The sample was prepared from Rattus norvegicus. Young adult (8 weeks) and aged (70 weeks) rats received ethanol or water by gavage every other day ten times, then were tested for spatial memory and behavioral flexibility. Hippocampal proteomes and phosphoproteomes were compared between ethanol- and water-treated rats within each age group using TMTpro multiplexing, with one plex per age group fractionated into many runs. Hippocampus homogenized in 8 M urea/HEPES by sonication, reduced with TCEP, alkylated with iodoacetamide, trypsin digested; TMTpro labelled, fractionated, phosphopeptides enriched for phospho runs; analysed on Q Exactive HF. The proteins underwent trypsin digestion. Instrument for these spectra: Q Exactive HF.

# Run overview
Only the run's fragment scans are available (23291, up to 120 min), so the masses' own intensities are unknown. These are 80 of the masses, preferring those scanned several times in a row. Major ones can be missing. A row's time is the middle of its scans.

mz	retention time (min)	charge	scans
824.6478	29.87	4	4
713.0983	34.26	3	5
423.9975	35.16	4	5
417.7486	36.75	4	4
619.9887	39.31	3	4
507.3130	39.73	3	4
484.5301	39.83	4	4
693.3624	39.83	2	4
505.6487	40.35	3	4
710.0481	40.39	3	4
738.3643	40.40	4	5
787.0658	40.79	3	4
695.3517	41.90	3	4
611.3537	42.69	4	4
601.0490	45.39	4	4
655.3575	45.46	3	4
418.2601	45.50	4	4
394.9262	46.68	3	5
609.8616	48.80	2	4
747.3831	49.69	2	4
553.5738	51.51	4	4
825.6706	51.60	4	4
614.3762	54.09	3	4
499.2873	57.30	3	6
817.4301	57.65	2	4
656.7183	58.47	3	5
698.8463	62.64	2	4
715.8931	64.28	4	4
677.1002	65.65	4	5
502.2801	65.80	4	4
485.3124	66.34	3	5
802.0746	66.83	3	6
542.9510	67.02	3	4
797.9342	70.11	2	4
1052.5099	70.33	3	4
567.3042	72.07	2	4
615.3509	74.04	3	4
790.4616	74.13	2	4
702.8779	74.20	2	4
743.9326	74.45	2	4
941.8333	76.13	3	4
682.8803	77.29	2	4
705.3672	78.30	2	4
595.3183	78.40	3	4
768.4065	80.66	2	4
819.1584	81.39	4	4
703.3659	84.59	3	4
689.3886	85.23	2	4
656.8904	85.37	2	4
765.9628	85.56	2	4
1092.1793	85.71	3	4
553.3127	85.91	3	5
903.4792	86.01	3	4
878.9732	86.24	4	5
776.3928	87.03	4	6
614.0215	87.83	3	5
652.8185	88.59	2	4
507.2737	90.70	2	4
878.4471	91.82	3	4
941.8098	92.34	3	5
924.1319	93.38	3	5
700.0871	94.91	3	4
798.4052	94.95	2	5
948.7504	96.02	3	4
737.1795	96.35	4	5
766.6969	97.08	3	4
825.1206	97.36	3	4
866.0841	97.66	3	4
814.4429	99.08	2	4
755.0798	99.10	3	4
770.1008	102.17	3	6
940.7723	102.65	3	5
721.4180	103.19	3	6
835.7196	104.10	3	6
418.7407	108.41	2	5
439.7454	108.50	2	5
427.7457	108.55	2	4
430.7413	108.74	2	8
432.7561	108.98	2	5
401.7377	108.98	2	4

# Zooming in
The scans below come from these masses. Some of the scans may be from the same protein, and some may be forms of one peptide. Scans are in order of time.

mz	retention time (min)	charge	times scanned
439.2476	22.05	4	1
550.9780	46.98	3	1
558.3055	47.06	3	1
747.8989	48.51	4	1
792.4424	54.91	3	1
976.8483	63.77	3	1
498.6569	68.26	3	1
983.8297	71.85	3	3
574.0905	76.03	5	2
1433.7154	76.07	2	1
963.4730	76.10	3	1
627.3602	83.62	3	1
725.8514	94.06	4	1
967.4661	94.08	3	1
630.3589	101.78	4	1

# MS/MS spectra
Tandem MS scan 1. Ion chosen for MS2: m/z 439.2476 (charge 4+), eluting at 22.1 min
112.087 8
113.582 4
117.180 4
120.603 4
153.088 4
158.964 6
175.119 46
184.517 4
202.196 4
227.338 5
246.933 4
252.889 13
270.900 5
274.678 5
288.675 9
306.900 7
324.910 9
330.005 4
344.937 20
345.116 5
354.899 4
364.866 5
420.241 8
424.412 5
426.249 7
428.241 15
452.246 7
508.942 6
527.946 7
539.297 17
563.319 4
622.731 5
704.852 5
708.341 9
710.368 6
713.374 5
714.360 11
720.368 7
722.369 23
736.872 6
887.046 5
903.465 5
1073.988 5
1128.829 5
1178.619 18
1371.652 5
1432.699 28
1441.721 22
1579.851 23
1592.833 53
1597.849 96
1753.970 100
Peak identities: 112.09 -> imm R-NH3; 175.12 -> y1; 288.68 -> b2 2+; 420.24 -> b1; 426.25 -> y4 2+; 452.25 -> b5 2+; 539.30 -> y6 2+; 1579.85 -> b8; 1753.97 -> precursor
Interpretation: (+304.21)-DRTPEEK(+304.21)DR, 98%
From: Microtubule-associated protein 1A (Map1a, P34926)

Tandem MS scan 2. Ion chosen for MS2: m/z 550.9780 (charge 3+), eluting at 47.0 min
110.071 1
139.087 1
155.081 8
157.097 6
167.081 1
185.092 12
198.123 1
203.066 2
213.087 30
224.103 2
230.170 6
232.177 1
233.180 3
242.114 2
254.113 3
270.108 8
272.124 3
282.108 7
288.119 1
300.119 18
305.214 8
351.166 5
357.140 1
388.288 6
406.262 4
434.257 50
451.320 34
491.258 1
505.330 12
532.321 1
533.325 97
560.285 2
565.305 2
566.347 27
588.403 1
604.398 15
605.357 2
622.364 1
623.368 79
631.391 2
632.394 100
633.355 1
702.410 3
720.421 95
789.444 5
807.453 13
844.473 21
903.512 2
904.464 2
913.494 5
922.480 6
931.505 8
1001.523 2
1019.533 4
Peak identities: 155.08 -> internal PG; 157.10 -> internal SP-CO; 167.08 -> internal SP-H2O; 185.09 -> internal SP; 203.07 -> internal DS; 213.09 -> internal PD; 224.10 -> internal SPG-H2O; 242.11 -> internal SPG; 270.11 -> internal PGD; 282.11 -> internal PDS-H2O; 300.12 -> internal PDS; 305.21 -> cleaved tag; 357.14 -> internal DSPG; 406.26 -> a1; 434.26 -> b1; 451.32 -> y1; 505.33 -> a2; 533.33 -> b2; 566.35 -> y2; 604.40 -> a3; 605.36 -> y3-H2O; 623.37 -> y3; 632.39 -> b3; 702.41 -> y4-H2O; 720.42 -> y4; 789.44 -> y5-H2O; 807.45 -> y5; 844.47 -> b5; 903.51 -> a6; 904.46 -> y6-H2O; 913.49 -> b6-H2O; 922.48 -> y6; 931.51 -> b6; 1001.52 -> y7-H2O; 1019.53 -> y7
Interpretation: (+304.21)-EVVPDSPGDK(+304.21), 99%
From: Microtubule-associated protein 1A (Map1a, P34926)

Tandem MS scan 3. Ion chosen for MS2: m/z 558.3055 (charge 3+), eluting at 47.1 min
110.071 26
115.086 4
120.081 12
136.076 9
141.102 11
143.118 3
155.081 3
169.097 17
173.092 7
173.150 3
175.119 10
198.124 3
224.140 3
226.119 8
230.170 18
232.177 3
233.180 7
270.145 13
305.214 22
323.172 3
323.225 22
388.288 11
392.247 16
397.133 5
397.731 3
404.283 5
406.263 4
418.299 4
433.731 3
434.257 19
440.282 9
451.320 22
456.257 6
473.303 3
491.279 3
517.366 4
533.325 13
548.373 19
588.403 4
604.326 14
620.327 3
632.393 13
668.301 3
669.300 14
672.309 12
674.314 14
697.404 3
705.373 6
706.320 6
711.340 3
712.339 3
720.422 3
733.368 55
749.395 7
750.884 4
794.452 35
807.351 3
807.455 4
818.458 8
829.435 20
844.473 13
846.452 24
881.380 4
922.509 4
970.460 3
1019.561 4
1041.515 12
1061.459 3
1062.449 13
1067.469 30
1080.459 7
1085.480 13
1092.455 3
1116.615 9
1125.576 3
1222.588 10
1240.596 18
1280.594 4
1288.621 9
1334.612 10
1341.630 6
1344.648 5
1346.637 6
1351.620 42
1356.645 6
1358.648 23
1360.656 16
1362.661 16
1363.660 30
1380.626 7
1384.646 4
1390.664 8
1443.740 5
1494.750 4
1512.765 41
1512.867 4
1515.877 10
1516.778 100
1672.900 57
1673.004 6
Peak identities: 305.21 -> cleaved tag; 406.26 -> a1; 434.26 -> b1; 451.32 -> y1; 533.33 -> b2; 620.33 -> y9 2+; 632.39 -> b3; 720.42 -> y4; 807.46 -> y5; 1041.52 -> y7; 1222.59 -> b9; 1672.90 -> precursor
Interpretation: (+304.21)-EVVPDSPGDK(+304.21), carrying a sodium ion in place of a proton (+21.982 Da) at an undetermined site, 40%
From: Microtubule-associated protein 1A (Map1a, P34926), if the peptide is right

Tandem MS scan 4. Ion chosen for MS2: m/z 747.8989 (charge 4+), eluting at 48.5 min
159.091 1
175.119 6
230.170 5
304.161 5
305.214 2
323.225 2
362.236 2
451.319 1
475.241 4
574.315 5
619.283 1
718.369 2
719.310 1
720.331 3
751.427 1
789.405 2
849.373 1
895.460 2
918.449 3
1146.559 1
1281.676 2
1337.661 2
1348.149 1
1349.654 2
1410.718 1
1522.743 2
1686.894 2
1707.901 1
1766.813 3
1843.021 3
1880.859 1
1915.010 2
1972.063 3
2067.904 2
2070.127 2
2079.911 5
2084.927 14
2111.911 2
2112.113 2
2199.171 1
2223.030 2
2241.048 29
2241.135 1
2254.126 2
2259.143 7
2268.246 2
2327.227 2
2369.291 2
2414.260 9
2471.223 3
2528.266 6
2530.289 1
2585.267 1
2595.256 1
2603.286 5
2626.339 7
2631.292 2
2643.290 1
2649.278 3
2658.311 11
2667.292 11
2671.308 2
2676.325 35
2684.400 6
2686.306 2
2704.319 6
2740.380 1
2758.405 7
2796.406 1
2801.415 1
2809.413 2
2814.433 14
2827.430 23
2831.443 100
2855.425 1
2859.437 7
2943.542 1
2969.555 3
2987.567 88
Peak identities: 159.09 -> imm W; 175.12 -> y1; 304.16 -> y2; 305.21 -> cleaved tag; 362.24 -> b1; 574.32 -> b3; 619.28 -> y4; 718.37 -> b5; 720.33 -> y5; 789.41 -> b6; 849.37 -> y6; 918.45 -> b7; 1146.56 -> b9; 1281.68 -> y7; 1410.72 -> y8; 1707.90 -> b11; 1843.02 -> y9; 1972.06 -> y10; 2530.29 -> y16
Interpretation: (+304.21)-GPDSGAEVEK(+304.21)EK(+304.21)ETWEER, 90%
From: Microtubule-associated protein 1A (Map1a, P34926)

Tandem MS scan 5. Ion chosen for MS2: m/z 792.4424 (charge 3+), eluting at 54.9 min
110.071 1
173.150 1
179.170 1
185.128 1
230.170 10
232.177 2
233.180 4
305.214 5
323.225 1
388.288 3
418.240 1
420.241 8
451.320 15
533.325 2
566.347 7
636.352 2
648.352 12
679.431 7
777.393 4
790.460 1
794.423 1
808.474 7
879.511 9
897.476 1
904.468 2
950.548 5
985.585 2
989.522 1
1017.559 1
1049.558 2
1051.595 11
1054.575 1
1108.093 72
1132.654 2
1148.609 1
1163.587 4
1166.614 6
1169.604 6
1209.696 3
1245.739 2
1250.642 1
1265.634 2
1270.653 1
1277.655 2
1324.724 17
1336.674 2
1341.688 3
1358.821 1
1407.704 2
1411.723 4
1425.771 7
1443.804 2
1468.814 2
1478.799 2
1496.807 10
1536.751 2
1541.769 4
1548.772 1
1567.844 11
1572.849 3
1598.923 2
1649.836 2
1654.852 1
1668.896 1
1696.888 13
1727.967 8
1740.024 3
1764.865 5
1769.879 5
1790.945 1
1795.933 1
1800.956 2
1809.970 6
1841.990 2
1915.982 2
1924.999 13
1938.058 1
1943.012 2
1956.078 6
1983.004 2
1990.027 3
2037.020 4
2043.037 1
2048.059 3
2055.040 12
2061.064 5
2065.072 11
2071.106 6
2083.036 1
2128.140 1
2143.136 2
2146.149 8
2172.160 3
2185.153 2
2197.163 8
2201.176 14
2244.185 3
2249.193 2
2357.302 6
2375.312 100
Peak identities: 305.21 -> cleaved tag; 420.24 -> b1; 451.32 -> y1; 533.33 -> b2; 566.35 -> y2; 648.35 -> b3; 679.43 -> y3; 777.39 -> b4; 790.46 -> y4-H2O; 808.47 -> y4; 879.51 -> y5; 950.55 -> y6; 1051.60 -> y7; 1148.61 -> y8-H2O; 1166.61 -> y8; 1209.70 -> b5; 1324.72 -> b6; 1425.77 -> b7; 1468.81 -> a8; 1478.80 -> b8-H2O; 1496.81 -> b8; 1567.84 -> b9; 1598.92 -> y9; 1668.90 -> a10; 1696.89 -> b10; 1727.97 -> y10; 1809.97 -> b11; 1925.00 -> b12; 1938.06 -> y12-H2O; 1956.08 -> y12; 2375.31 -> precursor
Interpretation: (+304.21)-DLDEK(+304.21)DTAAELDK(+304.21), 99%
From: Microtubule-associated protein 1A (Map1a, P34926)

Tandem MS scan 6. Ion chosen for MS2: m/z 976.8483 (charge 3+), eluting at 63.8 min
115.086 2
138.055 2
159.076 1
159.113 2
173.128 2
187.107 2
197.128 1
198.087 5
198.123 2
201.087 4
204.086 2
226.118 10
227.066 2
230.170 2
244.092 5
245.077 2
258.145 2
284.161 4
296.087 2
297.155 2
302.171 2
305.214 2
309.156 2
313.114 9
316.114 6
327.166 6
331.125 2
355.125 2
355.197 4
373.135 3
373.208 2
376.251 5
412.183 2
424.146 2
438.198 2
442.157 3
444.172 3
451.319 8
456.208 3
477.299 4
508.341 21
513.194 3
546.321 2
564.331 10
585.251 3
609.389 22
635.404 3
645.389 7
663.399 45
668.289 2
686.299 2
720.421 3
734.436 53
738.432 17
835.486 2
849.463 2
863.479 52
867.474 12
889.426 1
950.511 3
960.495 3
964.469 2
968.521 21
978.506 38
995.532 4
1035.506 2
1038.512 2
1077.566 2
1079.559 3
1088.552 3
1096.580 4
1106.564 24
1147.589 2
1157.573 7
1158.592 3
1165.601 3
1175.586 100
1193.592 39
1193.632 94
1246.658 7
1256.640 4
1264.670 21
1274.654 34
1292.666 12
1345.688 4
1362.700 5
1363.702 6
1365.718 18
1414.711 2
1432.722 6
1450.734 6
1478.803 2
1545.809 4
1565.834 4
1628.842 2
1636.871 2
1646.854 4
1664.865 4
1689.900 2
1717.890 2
Peak identities: 159.08 -> internal AS; 159.11 -> internal SV-CO; 187.11 -> internal SV; 198.12 -> internal PQ-CO; 201.09 -> internal AE; 226.12 -> internal PQ; 227.07 -> internal ED-H2O; 244.09 -> internal DQ; 245.08 -> internal ED; 258.15 -> internal SVA; 284.16 -> internal SLT-H2O; 297.16 -> internal APQ; 302.17 -> internal SLT; 305.21 -> cleaved tag; 309.16 -> internal PQT-H2O; 313.11 -> internal DQS-H2O; 316.11 -> internal AED; 327.17 -> internal PQT; 331.13 -> internal DQS; 355.13 -> internal EDQ-H2O; 373.14 -> internal EDQ; 373.21 -> internal ASLT; 376.25 -> b1; 444.17 -> internal AEDQ; 451.32 -> y1; 456.21 -> internal PQTE; 477.30 -> b2; 508.34 -> y2; 546.32 -> b3-H2O; 564.33 -> b3; 585.25 -> internal PQTEE; 609.39 -> y3; 635.40 -> a4; 645.39 -> b4-H2O; 663.40 -> b4; 686.30 -> internal PQTEET; 720.42 -> y4-H2O; 734.44 -> b5; 738.43 -> y4; 835.49 -> a6; 849.46 -> y5-H2O; 863.48 -> b6; 867.47 -> y5; 950.51 -> y6-H2O; 960.50 -> b7-H2O; 968.52 -> y6; 978.51 -> b7; 1079.56 -> y7-NH3; 1088.55 -> b8-H2O; 1096.58 -> y7; 1106.56 -> b8; 1165.60 -> a9; 1175.59 -> b9-H2O; 1193.59 -> b9; 1193.63 -> y8; 1246.66 -> y9-H2O; 1264.67 -> y9; 1274.65 -> b10-H2O; 1292.67 -> b10; 1345.69 -> b11-H2O; 1363.70 -> b11; 1365.72 -> y10; 1432.72 -> b12-H2O; 1450.73 -> b12; 1478.80 -> y11; 1545.81 -> b13-H2O; 1565.83 -> y12; 1636.87 -> y13; 1646.85 -> b14-H2O; 1664.87 -> b14; 1717.89 -> b15-H2O
Interpretation: (+304.21)-ATSVAEDQSVASLTAPQTEETGK(+304.21), 99%
From: Microtubule-associated protein 1A (Map1a, P34926)

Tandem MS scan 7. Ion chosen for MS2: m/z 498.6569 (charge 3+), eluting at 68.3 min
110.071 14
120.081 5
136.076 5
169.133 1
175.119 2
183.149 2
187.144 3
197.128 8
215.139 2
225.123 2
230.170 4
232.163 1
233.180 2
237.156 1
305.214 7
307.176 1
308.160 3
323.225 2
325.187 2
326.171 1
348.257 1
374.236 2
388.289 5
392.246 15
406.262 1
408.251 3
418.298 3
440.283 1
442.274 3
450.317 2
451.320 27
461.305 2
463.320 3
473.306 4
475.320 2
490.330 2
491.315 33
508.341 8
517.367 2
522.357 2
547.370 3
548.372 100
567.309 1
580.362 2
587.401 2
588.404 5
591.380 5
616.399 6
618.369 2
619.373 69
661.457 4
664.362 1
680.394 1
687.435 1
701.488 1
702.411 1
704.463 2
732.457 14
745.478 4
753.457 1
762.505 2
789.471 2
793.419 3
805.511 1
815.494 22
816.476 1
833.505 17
Peak identities: 187.14 -> internal IT-CO; 197.13 -> internal IT-H2O; 215.14 -> internal IT; 305.21 -> cleaved tag; 392.25 -> b1; 451.32 -> y1; 463.32 -> a2; 473.31 -> b2-H2O; 491.32 -> b2; 548.37 -> y2; 591.38 -> a3; 619.37 -> b3; 661.46 -> y3; 704.46 -> a4; 732.46 -> b4; 745.48 -> y4-NH3; 762.51 -> y4; 805.51 -> a5; 815.49 -> b5-H2O; 816.48 -> b5-NH3; 833.51 -> b5
Interpretation: (+304.21)-SVQITLPK(+304.21), 99%
From: KIAA0319 like (Kiaa0319l, A0A8I6APE1)

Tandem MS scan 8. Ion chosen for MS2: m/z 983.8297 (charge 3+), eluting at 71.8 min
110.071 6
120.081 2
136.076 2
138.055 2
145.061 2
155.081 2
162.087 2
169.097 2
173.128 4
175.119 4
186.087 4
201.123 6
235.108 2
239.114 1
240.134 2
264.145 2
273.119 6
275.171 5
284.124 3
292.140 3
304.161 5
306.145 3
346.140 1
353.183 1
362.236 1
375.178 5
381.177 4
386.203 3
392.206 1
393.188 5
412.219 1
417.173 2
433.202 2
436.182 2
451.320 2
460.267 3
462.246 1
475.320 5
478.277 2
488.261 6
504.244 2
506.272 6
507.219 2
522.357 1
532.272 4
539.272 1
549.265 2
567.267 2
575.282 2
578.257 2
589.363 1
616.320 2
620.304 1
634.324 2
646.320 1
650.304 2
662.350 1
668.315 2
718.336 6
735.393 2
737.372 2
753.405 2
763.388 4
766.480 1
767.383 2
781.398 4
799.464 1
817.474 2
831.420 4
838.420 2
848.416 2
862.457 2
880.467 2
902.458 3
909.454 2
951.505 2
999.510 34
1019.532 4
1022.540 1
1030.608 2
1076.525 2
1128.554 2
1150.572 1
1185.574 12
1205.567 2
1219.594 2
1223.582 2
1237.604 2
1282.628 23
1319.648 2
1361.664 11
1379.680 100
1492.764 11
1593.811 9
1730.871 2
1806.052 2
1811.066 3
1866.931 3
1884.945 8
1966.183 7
Peak identities: 110.07 -> imm H; 120.08 -> imm F; 136.08 -> imm Y; 145.06 -> internal SG; 155.08 -> internal PG; 169.10 -> internal AP; 173.13 -> a2; 175.12 -> y1; 186.09 -> internal GQ; 201.12 -> b2; 235.11 -> internal YA; 239.11 -> internal HT; 240.13 -> b3-H2O; 273.12 -> internal SGQ; 284.12 -> internal PGE; 292.14 -> internal PGH; 304.16 -> y2; 306.15 -> internal YAA; 381.18 -> internal PPGE; 386.20 -> b4; 393.19 -> internal PGHT; 433.20 -> y3; 436.18 -> internal SGQY; 506.27 -> internal PGHTL; 532.27 -> y4; 549.27 -> b5; 620.30 -> b6; 718.34 -> y6; 831.42 -> y7; 902.46 -> y8; 999.51 -> y9; 1128.55 -> y10; 1185.57 -> y11; 1282.63 -> y12; 1361.66 -> y13-H2O; 1379.68 -> y13; 1492.76 -> y14; 1593.81 -> y15; 1730.87 -> y16; 1866.93 -> y18-H2O; 1884.95 -> y18
Interpretation: LSGQYAAVFGAPGHTLPPGEPALGEVEER, 99%
From: Microtubule-associated protein 1A (Map1a, P34926)

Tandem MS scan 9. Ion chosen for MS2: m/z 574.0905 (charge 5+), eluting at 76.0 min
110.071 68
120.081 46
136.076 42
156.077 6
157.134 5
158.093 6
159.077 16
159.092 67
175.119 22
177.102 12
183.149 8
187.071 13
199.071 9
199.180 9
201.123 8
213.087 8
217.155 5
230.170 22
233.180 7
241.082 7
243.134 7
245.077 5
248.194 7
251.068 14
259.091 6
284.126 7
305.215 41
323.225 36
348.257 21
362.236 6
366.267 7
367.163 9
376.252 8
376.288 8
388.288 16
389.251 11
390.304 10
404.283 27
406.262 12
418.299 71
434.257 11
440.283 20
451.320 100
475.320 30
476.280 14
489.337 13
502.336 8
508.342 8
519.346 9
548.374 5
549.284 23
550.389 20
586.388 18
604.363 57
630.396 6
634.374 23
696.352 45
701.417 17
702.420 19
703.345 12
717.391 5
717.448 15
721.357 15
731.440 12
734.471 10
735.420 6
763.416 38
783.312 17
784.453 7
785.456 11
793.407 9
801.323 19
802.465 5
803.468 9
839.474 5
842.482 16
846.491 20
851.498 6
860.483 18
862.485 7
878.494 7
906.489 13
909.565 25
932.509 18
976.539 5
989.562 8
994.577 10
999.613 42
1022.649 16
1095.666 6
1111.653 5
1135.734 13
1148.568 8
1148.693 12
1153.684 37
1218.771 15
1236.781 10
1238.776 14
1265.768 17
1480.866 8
Peak identities: 136.08 -> imm Y; 159.09 -> imm W; 305.22 -> cleaved tag; 376.29 -> a1; 404.28 -> b1; 451.32 -> y1; 475.32 -> b2; 550.39 -> y2; 604.36 -> b3; 717.45 -> b4; 846.49 -> b5; 851.50 -> y4
Interpretation: (+304.21)-VAELEEEQSQGSSSYSDWVK(+304.21), 90%
From: Microtubule-associated protein 1A (Map1a, P34926)

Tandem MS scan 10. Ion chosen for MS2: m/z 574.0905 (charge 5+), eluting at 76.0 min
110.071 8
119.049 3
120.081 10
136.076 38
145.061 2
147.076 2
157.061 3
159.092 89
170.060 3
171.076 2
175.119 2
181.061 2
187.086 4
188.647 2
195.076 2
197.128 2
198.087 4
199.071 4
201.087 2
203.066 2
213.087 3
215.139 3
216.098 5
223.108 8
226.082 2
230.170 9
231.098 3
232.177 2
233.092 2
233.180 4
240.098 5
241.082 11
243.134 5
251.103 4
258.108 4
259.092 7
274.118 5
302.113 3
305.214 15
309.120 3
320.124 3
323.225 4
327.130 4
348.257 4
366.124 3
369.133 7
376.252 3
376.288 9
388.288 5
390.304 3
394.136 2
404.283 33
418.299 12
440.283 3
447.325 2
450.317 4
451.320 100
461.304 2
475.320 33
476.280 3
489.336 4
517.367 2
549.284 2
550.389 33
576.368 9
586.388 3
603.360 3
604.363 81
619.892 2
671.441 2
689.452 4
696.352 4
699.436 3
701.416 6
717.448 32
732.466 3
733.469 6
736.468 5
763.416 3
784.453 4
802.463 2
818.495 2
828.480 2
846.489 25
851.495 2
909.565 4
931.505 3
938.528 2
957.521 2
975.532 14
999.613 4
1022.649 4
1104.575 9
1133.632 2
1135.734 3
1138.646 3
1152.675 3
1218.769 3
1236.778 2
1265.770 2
The same precursor as scan 9 and at about the same time. Recurring here: scan 9's b1, b2, b3, b4, b5, y1, y2 and y4.
Peak identities: 136.08 -> imm Y; 145.06 -> internal GS; 159.09 -> imm W; 198.09 -> internal QS-H2O; 201.09 -> internal AE; 203.07 -> internal SD; 215.14 -> internal EL-CO; 216.10 -> internal QS; 223.11 -> internal SY-CO; 231.10 -> internal EE-CO; 233.09 -> internal SY-H2O; 240.10 -> internal EQ-H2O; 241.08 -> internal EE-H2O; 243.13 -> internal EL; 251.10 -> internal SY; 258.11 -> internal EQ; 259.09 -> internal EE; 274.12 -> internal DW-CO; 302.11 -> internal DW; 305.21 -> cleaved tag; 376.29 -> a1; 404.28 -> b1; 447.33 -> a2; 451.32 -> y1; 475.32 -> b2; 550.39 -> y2; 576.37 -> a3; 604.36 -> b3; 689.45 -> a4; 699.44 -> b4-H2O; 717.45 -> b4; 736.47 -> y3; 818.50 -> a5; 828.48 -> b5-H2O; 846.49 -> b5; 851.50 -> y4; 938.53 -> y5; 957.52 -> b6-H2O; 975.53 -> b6; 1104.58 -> b7
Interpretation: (+304.21)-VAELEEEQSQGSSSYSDWVK(+304.21), 99%
From: Microtubule-associated protein 1A (Map1a, P34926)

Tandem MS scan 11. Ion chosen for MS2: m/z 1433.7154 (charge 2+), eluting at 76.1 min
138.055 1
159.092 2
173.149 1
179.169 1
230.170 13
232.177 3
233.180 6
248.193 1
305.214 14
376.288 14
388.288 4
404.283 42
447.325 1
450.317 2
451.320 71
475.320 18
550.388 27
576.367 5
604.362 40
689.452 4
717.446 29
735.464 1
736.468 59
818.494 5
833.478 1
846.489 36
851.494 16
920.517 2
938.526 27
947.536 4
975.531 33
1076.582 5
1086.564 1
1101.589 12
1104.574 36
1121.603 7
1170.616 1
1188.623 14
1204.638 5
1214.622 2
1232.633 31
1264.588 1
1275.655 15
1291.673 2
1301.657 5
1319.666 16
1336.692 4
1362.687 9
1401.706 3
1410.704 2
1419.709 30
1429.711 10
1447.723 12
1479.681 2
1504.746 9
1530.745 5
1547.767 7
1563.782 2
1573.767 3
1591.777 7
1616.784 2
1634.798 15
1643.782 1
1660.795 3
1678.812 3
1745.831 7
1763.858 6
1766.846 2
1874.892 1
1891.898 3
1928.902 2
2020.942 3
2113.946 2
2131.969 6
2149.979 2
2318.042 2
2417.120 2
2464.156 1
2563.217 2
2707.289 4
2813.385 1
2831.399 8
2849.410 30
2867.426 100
The same neutral mass as scan 9, in a different charge state and at about the same time. Recurring here: scan 9's b1, b2, b3, b4, b5, y1, y2 and y4.
Peak identities: 159.09 -> imm W; 305.21 -> cleaved tag; 376.29 -> a1; 404.28 -> b1; 447.33 -> a2; 451.32 -> y1; 475.32 -> b2; 550.39 -> y2; 576.37 -> a3; 604.36 -> b3; 689.45 -> a4; 717.45 -> b4; 736.47 -> y3; 818.49 -> a5; 833.48 -> y4-H2O; 846.49 -> b5; 851.49 -> y4; 920.52 -> y5-H2O; 938.53 -> y5; 947.54 -> a6; 975.53 -> b6; 1076.58 -> a7; 1086.56 -> b7-H2O; 1101.59 -> y6; 1104.57 -> b7; 1170.62 -> y7-H2O; 1188.62 -> y7; 1204.64 -> a8; 1214.62 -> b8-H2O; 1232.63 -> b8; 1275.66 -> y8; 1291.67 -> a9; 1301.66 -> b9-H2O; 1319.67 -> b9; 1362.69 -> y9; 1401.71 -> y10-H2O; 1419.71 -> y10; 1429.71 -> b10-H2O; 1447.72 -> b10; 1504.75 -> b11; 1530.75 -> y11-NH3; 1547.77 -> y11; 1563.78 -> a12; 1573.77 -> b12-H2O; 1591.78 -> b12; 1616.78 -> y12-H2O; 1634.80 -> y12; 1660.80 -> b13-H2O; 1678.81 -> b13; 1745.83 -> y13-NH3; 1891.90 -> y14; 1928.90 -> b15; 2020.94 -> y15; 2113.95 -> b17-NH3; 2131.97 -> y16-H2O; 2149.98 -> y16
Interpretation: (+304.21)-VAELEEEQSQGSSSYSDWVK(+304.21), 99%
From: Microtubule-associated protein 1A (Map1a, P34926)

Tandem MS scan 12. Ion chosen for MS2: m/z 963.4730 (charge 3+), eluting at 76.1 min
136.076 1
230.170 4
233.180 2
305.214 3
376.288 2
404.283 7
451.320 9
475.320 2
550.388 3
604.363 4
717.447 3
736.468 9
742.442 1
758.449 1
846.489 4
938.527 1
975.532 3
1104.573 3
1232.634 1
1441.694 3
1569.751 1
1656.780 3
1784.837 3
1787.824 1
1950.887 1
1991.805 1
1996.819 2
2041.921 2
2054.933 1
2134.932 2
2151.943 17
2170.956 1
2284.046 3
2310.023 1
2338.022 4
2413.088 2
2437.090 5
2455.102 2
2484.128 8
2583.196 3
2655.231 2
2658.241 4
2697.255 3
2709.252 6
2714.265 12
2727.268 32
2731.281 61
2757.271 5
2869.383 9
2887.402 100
Peak identities: none
Interpretation: unidentified

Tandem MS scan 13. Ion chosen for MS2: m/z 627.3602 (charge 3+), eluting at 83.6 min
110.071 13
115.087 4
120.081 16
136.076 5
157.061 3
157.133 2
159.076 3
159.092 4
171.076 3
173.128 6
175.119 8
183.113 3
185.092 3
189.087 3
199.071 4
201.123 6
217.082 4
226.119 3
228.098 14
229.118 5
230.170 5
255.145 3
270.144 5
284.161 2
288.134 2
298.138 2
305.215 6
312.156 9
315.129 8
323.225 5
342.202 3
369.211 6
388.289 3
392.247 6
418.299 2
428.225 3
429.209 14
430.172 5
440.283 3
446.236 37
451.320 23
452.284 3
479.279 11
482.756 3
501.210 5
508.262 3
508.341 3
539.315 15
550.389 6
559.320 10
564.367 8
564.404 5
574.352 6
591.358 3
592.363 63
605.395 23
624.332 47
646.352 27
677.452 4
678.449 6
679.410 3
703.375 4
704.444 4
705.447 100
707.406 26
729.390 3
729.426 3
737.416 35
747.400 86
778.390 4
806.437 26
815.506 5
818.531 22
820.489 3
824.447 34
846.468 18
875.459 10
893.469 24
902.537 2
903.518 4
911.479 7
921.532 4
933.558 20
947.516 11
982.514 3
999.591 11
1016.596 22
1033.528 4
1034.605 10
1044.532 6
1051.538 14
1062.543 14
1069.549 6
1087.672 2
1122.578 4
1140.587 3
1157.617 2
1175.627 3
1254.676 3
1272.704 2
Peak identities: 171.08 -> internal TS-H2O; 173.13 -> internal SL-CO; 175.12 -> y1; 183.11 -> internal SL-H2O; 185.09 -> internal PS; 189.09 -> internal TS; 199.07 -> internal DT-H2O; 201.12 -> internal SL; 217.08 -> internal DT; 229.12 -> internal LD; 305.22 -> cleaved tag; 342.20 -> internal LLD; 392.25 -> b1; 428.23 -> y4-H2O; 429.21 -> y4-NH3; 446.24 -> y4; 479.28 -> b2; 559.32 -> y5; 564.37 -> a3; 574.35 -> b3-H2O; 592.36 -> b3; 646.35 -> y6; 677.45 -> a4; 705.45 -> b4; 729.39 -> y7-H2O; 747.40 -> y7; 818.53 -> b5; 846.47 -> y8; 933.56 -> b6; 947.52 -> y9; 1016.60 -> b7-H2O; 1034.61 -> b7; 1044.53 -> y10-H2O; 1062.54 -> y10; 1157.62 -> y11-H2O; 1175.63 -> y11
Interpretation: (+304.21)-SSLLLDTVTSIPSSR, 99%
From: Microtubule-associated protein 1A (Map1a, P34926)

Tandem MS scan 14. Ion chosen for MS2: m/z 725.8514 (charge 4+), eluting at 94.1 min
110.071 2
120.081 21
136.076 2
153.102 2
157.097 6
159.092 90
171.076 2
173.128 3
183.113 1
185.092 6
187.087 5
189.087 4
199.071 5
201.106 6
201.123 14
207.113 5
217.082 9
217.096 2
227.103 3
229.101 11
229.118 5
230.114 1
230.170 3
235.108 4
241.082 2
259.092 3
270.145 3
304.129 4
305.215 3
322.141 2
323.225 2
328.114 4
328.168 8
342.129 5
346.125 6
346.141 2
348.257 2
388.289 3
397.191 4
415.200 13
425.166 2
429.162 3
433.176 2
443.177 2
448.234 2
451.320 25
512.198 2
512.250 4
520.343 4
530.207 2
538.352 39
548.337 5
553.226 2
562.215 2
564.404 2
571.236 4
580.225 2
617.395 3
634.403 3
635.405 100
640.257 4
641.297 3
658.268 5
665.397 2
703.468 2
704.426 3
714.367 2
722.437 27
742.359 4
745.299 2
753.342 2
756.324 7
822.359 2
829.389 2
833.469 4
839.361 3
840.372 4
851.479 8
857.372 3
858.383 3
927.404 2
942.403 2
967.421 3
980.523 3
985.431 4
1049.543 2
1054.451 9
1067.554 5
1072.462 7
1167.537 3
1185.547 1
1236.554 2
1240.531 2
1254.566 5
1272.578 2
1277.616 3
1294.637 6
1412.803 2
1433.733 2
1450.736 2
Peak identities: 120.08 -> imm F; 157.10 -> internal SP-CO; 159.09 -> imm W; 185.09 -> internal SP; 189.09 -> internal DT-CO; 199.07 -> internal DT-H2O; 201.11 -> internal PM-CO; 201.12 -> a2; 207.11 -> internal SF-CO; 217.08 -> internal DT; 217.10 -> internal SF-H2O; 227.10 -> internal PE; 229.10 -> internal PM; 229.12 -> b2; 230.11 -> internal TQ; 235.11 -> internal SF; 241.08 -> internal EE-H2O; 259.09 -> internal EE; 304.13 -> internal SFS-H2O; 305.22 -> cleaved tag; 322.14 -> internal SFS; 328.11 -> internal EDT-H2O; 328.17 -> internal PMV; 342.13 -> internal PED; 346.13 -> internal EDT; 397.19 -> b3-H2O; 415.20 -> b3; 429.16 -> internal SPED; 443.18 -> internal PEDT; 451.32 -> y1; 512.25 -> b4; 520.34 -> y2-H2O; 538.35 -> y2; 571.24 -> internal PEDTQ; 617.40 -> y3-H2O; 635.41 -> y3; 641.30 -> internal PMVSPE; 658.27 -> internal PEDTQS; 704.43 -> y4-H2O; 714.37 -> a6; 722.44 -> y4; 742.36 -> b6; 829.39 -> b7; 833.47 -> y5-H2O; 851.48 -> y5; 980.52 -> y6; 1049.54 -> y7-H2O; 1067.55 -> y7
Interpretation: DLWPMVSPEDTQSLSFSEESPSK(+304.21), 99%
From: Microtubule-associated protein 1A (Map1a, P34926)

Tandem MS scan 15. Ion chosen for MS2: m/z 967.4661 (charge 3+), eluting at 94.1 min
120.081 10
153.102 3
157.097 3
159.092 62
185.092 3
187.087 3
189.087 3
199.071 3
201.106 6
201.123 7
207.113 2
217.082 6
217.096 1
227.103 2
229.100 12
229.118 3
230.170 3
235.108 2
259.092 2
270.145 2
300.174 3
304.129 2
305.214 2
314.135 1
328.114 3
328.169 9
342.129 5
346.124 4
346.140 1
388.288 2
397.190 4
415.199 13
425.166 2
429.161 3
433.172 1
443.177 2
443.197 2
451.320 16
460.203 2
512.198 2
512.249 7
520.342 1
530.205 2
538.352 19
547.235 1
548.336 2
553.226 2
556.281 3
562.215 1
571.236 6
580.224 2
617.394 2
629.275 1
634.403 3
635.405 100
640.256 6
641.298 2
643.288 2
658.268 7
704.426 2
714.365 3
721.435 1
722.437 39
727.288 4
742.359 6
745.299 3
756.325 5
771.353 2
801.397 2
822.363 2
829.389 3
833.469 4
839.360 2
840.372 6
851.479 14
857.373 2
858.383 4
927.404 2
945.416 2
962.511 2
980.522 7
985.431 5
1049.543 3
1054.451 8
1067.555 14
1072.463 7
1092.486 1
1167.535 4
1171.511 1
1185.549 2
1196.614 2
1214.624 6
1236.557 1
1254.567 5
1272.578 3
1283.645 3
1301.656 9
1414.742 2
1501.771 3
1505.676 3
Same neutral mass as scan 14, in a different charge state and at about the same time. Recurring here: that scan's b7, y1, y2, y3, y4, y5, y6 and y7.
Peak identities: 120.08 -> imm F; 157.10 -> internal SP-CO; 159.09 -> imm W; 185.09 -> internal SP; 189.09 -> internal DT-CO; 199.07 -> internal DT-H2O; 201.11 -> internal PM-CO; 201.12 -> a2; 207.11 -> internal SF-CO; 217.08 -> internal DT; 217.10 -> internal SF-H2O; 227.10 -> internal PE; 229.10 -> internal PM; 229.12 -> b2; 235.11 -> internal SF; 259.09 -> internal EE; 305.21 -> cleaved tag; 314.14 -> internal SPE; 328.11 -> internal EDT-H2O; 328.17 -> internal PMV; 342.13 -> internal PED; 346.12 -> internal EDT; 397.19 -> b3-H2O; 415.20 -> b3; 429.16 -> internal SPED; 443.18 -> internal PEDT; 451.32 -> y1; 512.25 -> b4; 520.34 -> y2-H2O; 538.35 -> y2; 571.24 -> internal PEDTQ; 617.39 -> y3-H2O; 635.41 -> y3; 641.30 -> internal PMVSPE; 643.29 -> b5; 658.27 -> internal PEDTQS; 704.43 -> y4-H2O; 714.37 -> a6; 722.44 -> y4; 742.36 -> b6; 801.40 -> a7; 829.39 -> b7; 833.47 -> y5-H2O; 851.48 -> y5; 962.51 -> y6-H2O; 980.52 -> y6; 1049.54 -> y7-H2O; 1067.56 -> y7; 1196.61 -> y8-H2O; 1214.62 -> y8; 1283.65 -> y9-H2O; 1301.66 -> y9; 1414.74 -> y10; 1501.77 -> y11
Interpretation: DLWPMVSPEDTQSLSFSEESPSK(+304.21), 99%
From: Microtubule-associated protein 1A (Map1a, P34926)

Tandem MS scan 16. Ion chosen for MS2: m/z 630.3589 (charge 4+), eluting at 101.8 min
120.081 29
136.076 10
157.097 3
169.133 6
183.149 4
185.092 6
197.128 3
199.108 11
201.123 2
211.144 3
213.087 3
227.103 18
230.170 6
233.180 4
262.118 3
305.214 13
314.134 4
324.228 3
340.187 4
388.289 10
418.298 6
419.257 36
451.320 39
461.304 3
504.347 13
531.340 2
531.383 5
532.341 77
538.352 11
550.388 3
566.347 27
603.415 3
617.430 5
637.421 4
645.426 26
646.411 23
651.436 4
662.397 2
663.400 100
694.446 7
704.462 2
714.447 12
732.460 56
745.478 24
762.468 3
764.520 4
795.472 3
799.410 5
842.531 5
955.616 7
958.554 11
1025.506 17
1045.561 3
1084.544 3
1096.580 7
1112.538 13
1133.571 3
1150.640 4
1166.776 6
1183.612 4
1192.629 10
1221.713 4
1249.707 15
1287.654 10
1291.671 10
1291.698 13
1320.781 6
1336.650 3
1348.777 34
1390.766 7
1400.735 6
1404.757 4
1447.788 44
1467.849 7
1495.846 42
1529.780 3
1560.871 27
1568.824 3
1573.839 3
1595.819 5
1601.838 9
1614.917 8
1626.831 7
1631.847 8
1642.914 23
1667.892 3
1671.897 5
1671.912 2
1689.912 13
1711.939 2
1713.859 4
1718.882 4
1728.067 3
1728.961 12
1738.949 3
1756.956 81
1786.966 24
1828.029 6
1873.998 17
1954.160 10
Peak identities: none
Interpretation: no confident match

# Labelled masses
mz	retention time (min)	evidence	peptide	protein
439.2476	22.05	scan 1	(+304.21)-DRTPEEK(+304.21)DR	Map1a
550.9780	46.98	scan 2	(+304.21)-EVVPDSPGDK(+304.21)	Map1a
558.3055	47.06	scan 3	(+304.21)-EVVPDSPGDK(+304.21) with a sodium ion in place of a proton (+21.982 Da) (unlocalised) (only a guess)	Map1a, if the peptide is right
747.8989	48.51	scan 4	(+304.21)-GPDSGAEVEK(+304.21)EK(+304.21)ETWEER	Map1a
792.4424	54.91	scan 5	(+304.21)-DLDEK(+304.21)DTAAELDK(+304.21)	Map1a
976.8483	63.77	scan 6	(+304.21)-ATSVAEDQSVASLTAPQTEETGK(+304.21)	Map1a
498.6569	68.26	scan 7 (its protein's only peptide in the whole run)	(+304.21)-SVQITLPK(+304.21)	KIAA0319 like (A0A8I6APE1) (rests on one peptide)
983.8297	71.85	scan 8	LSGQYAAVFGAPGHTLPPGEPALGEVEER	Map1a
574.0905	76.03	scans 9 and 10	(+304.21)-VAELEEEQSQGSSSYSDWVK(+304.21)	Map1a
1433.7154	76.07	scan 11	(+304.21)-VAELEEEQSQGSSSYSDWVK(+304.21)	Map1a
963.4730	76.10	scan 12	no label	-
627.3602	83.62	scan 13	(+304.21)-SSLLLDTVTSIPSSR	Map1a
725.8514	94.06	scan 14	DLWPMVSPEDTQSLSFSEESPSK(+304.21)	Map1a
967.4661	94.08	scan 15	DLWPMVSPEDTQSLSFSEESPSK(+304.21)	Map1a
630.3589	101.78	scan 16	no label	-

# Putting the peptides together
- Scans 1, 2, 4, 5, 6, 8, 9, 10, 11, 13, 14 and 15: 9 peptides of Microtubule-associated protein 1A (Map1a, P34926). These scans cover residues 106-125, 593-602, 608-625, 840-877, 949-977, 1172-1194, 1382-1394 and 1458-1466 of its 2774 residues. Scan 3 may belong here too.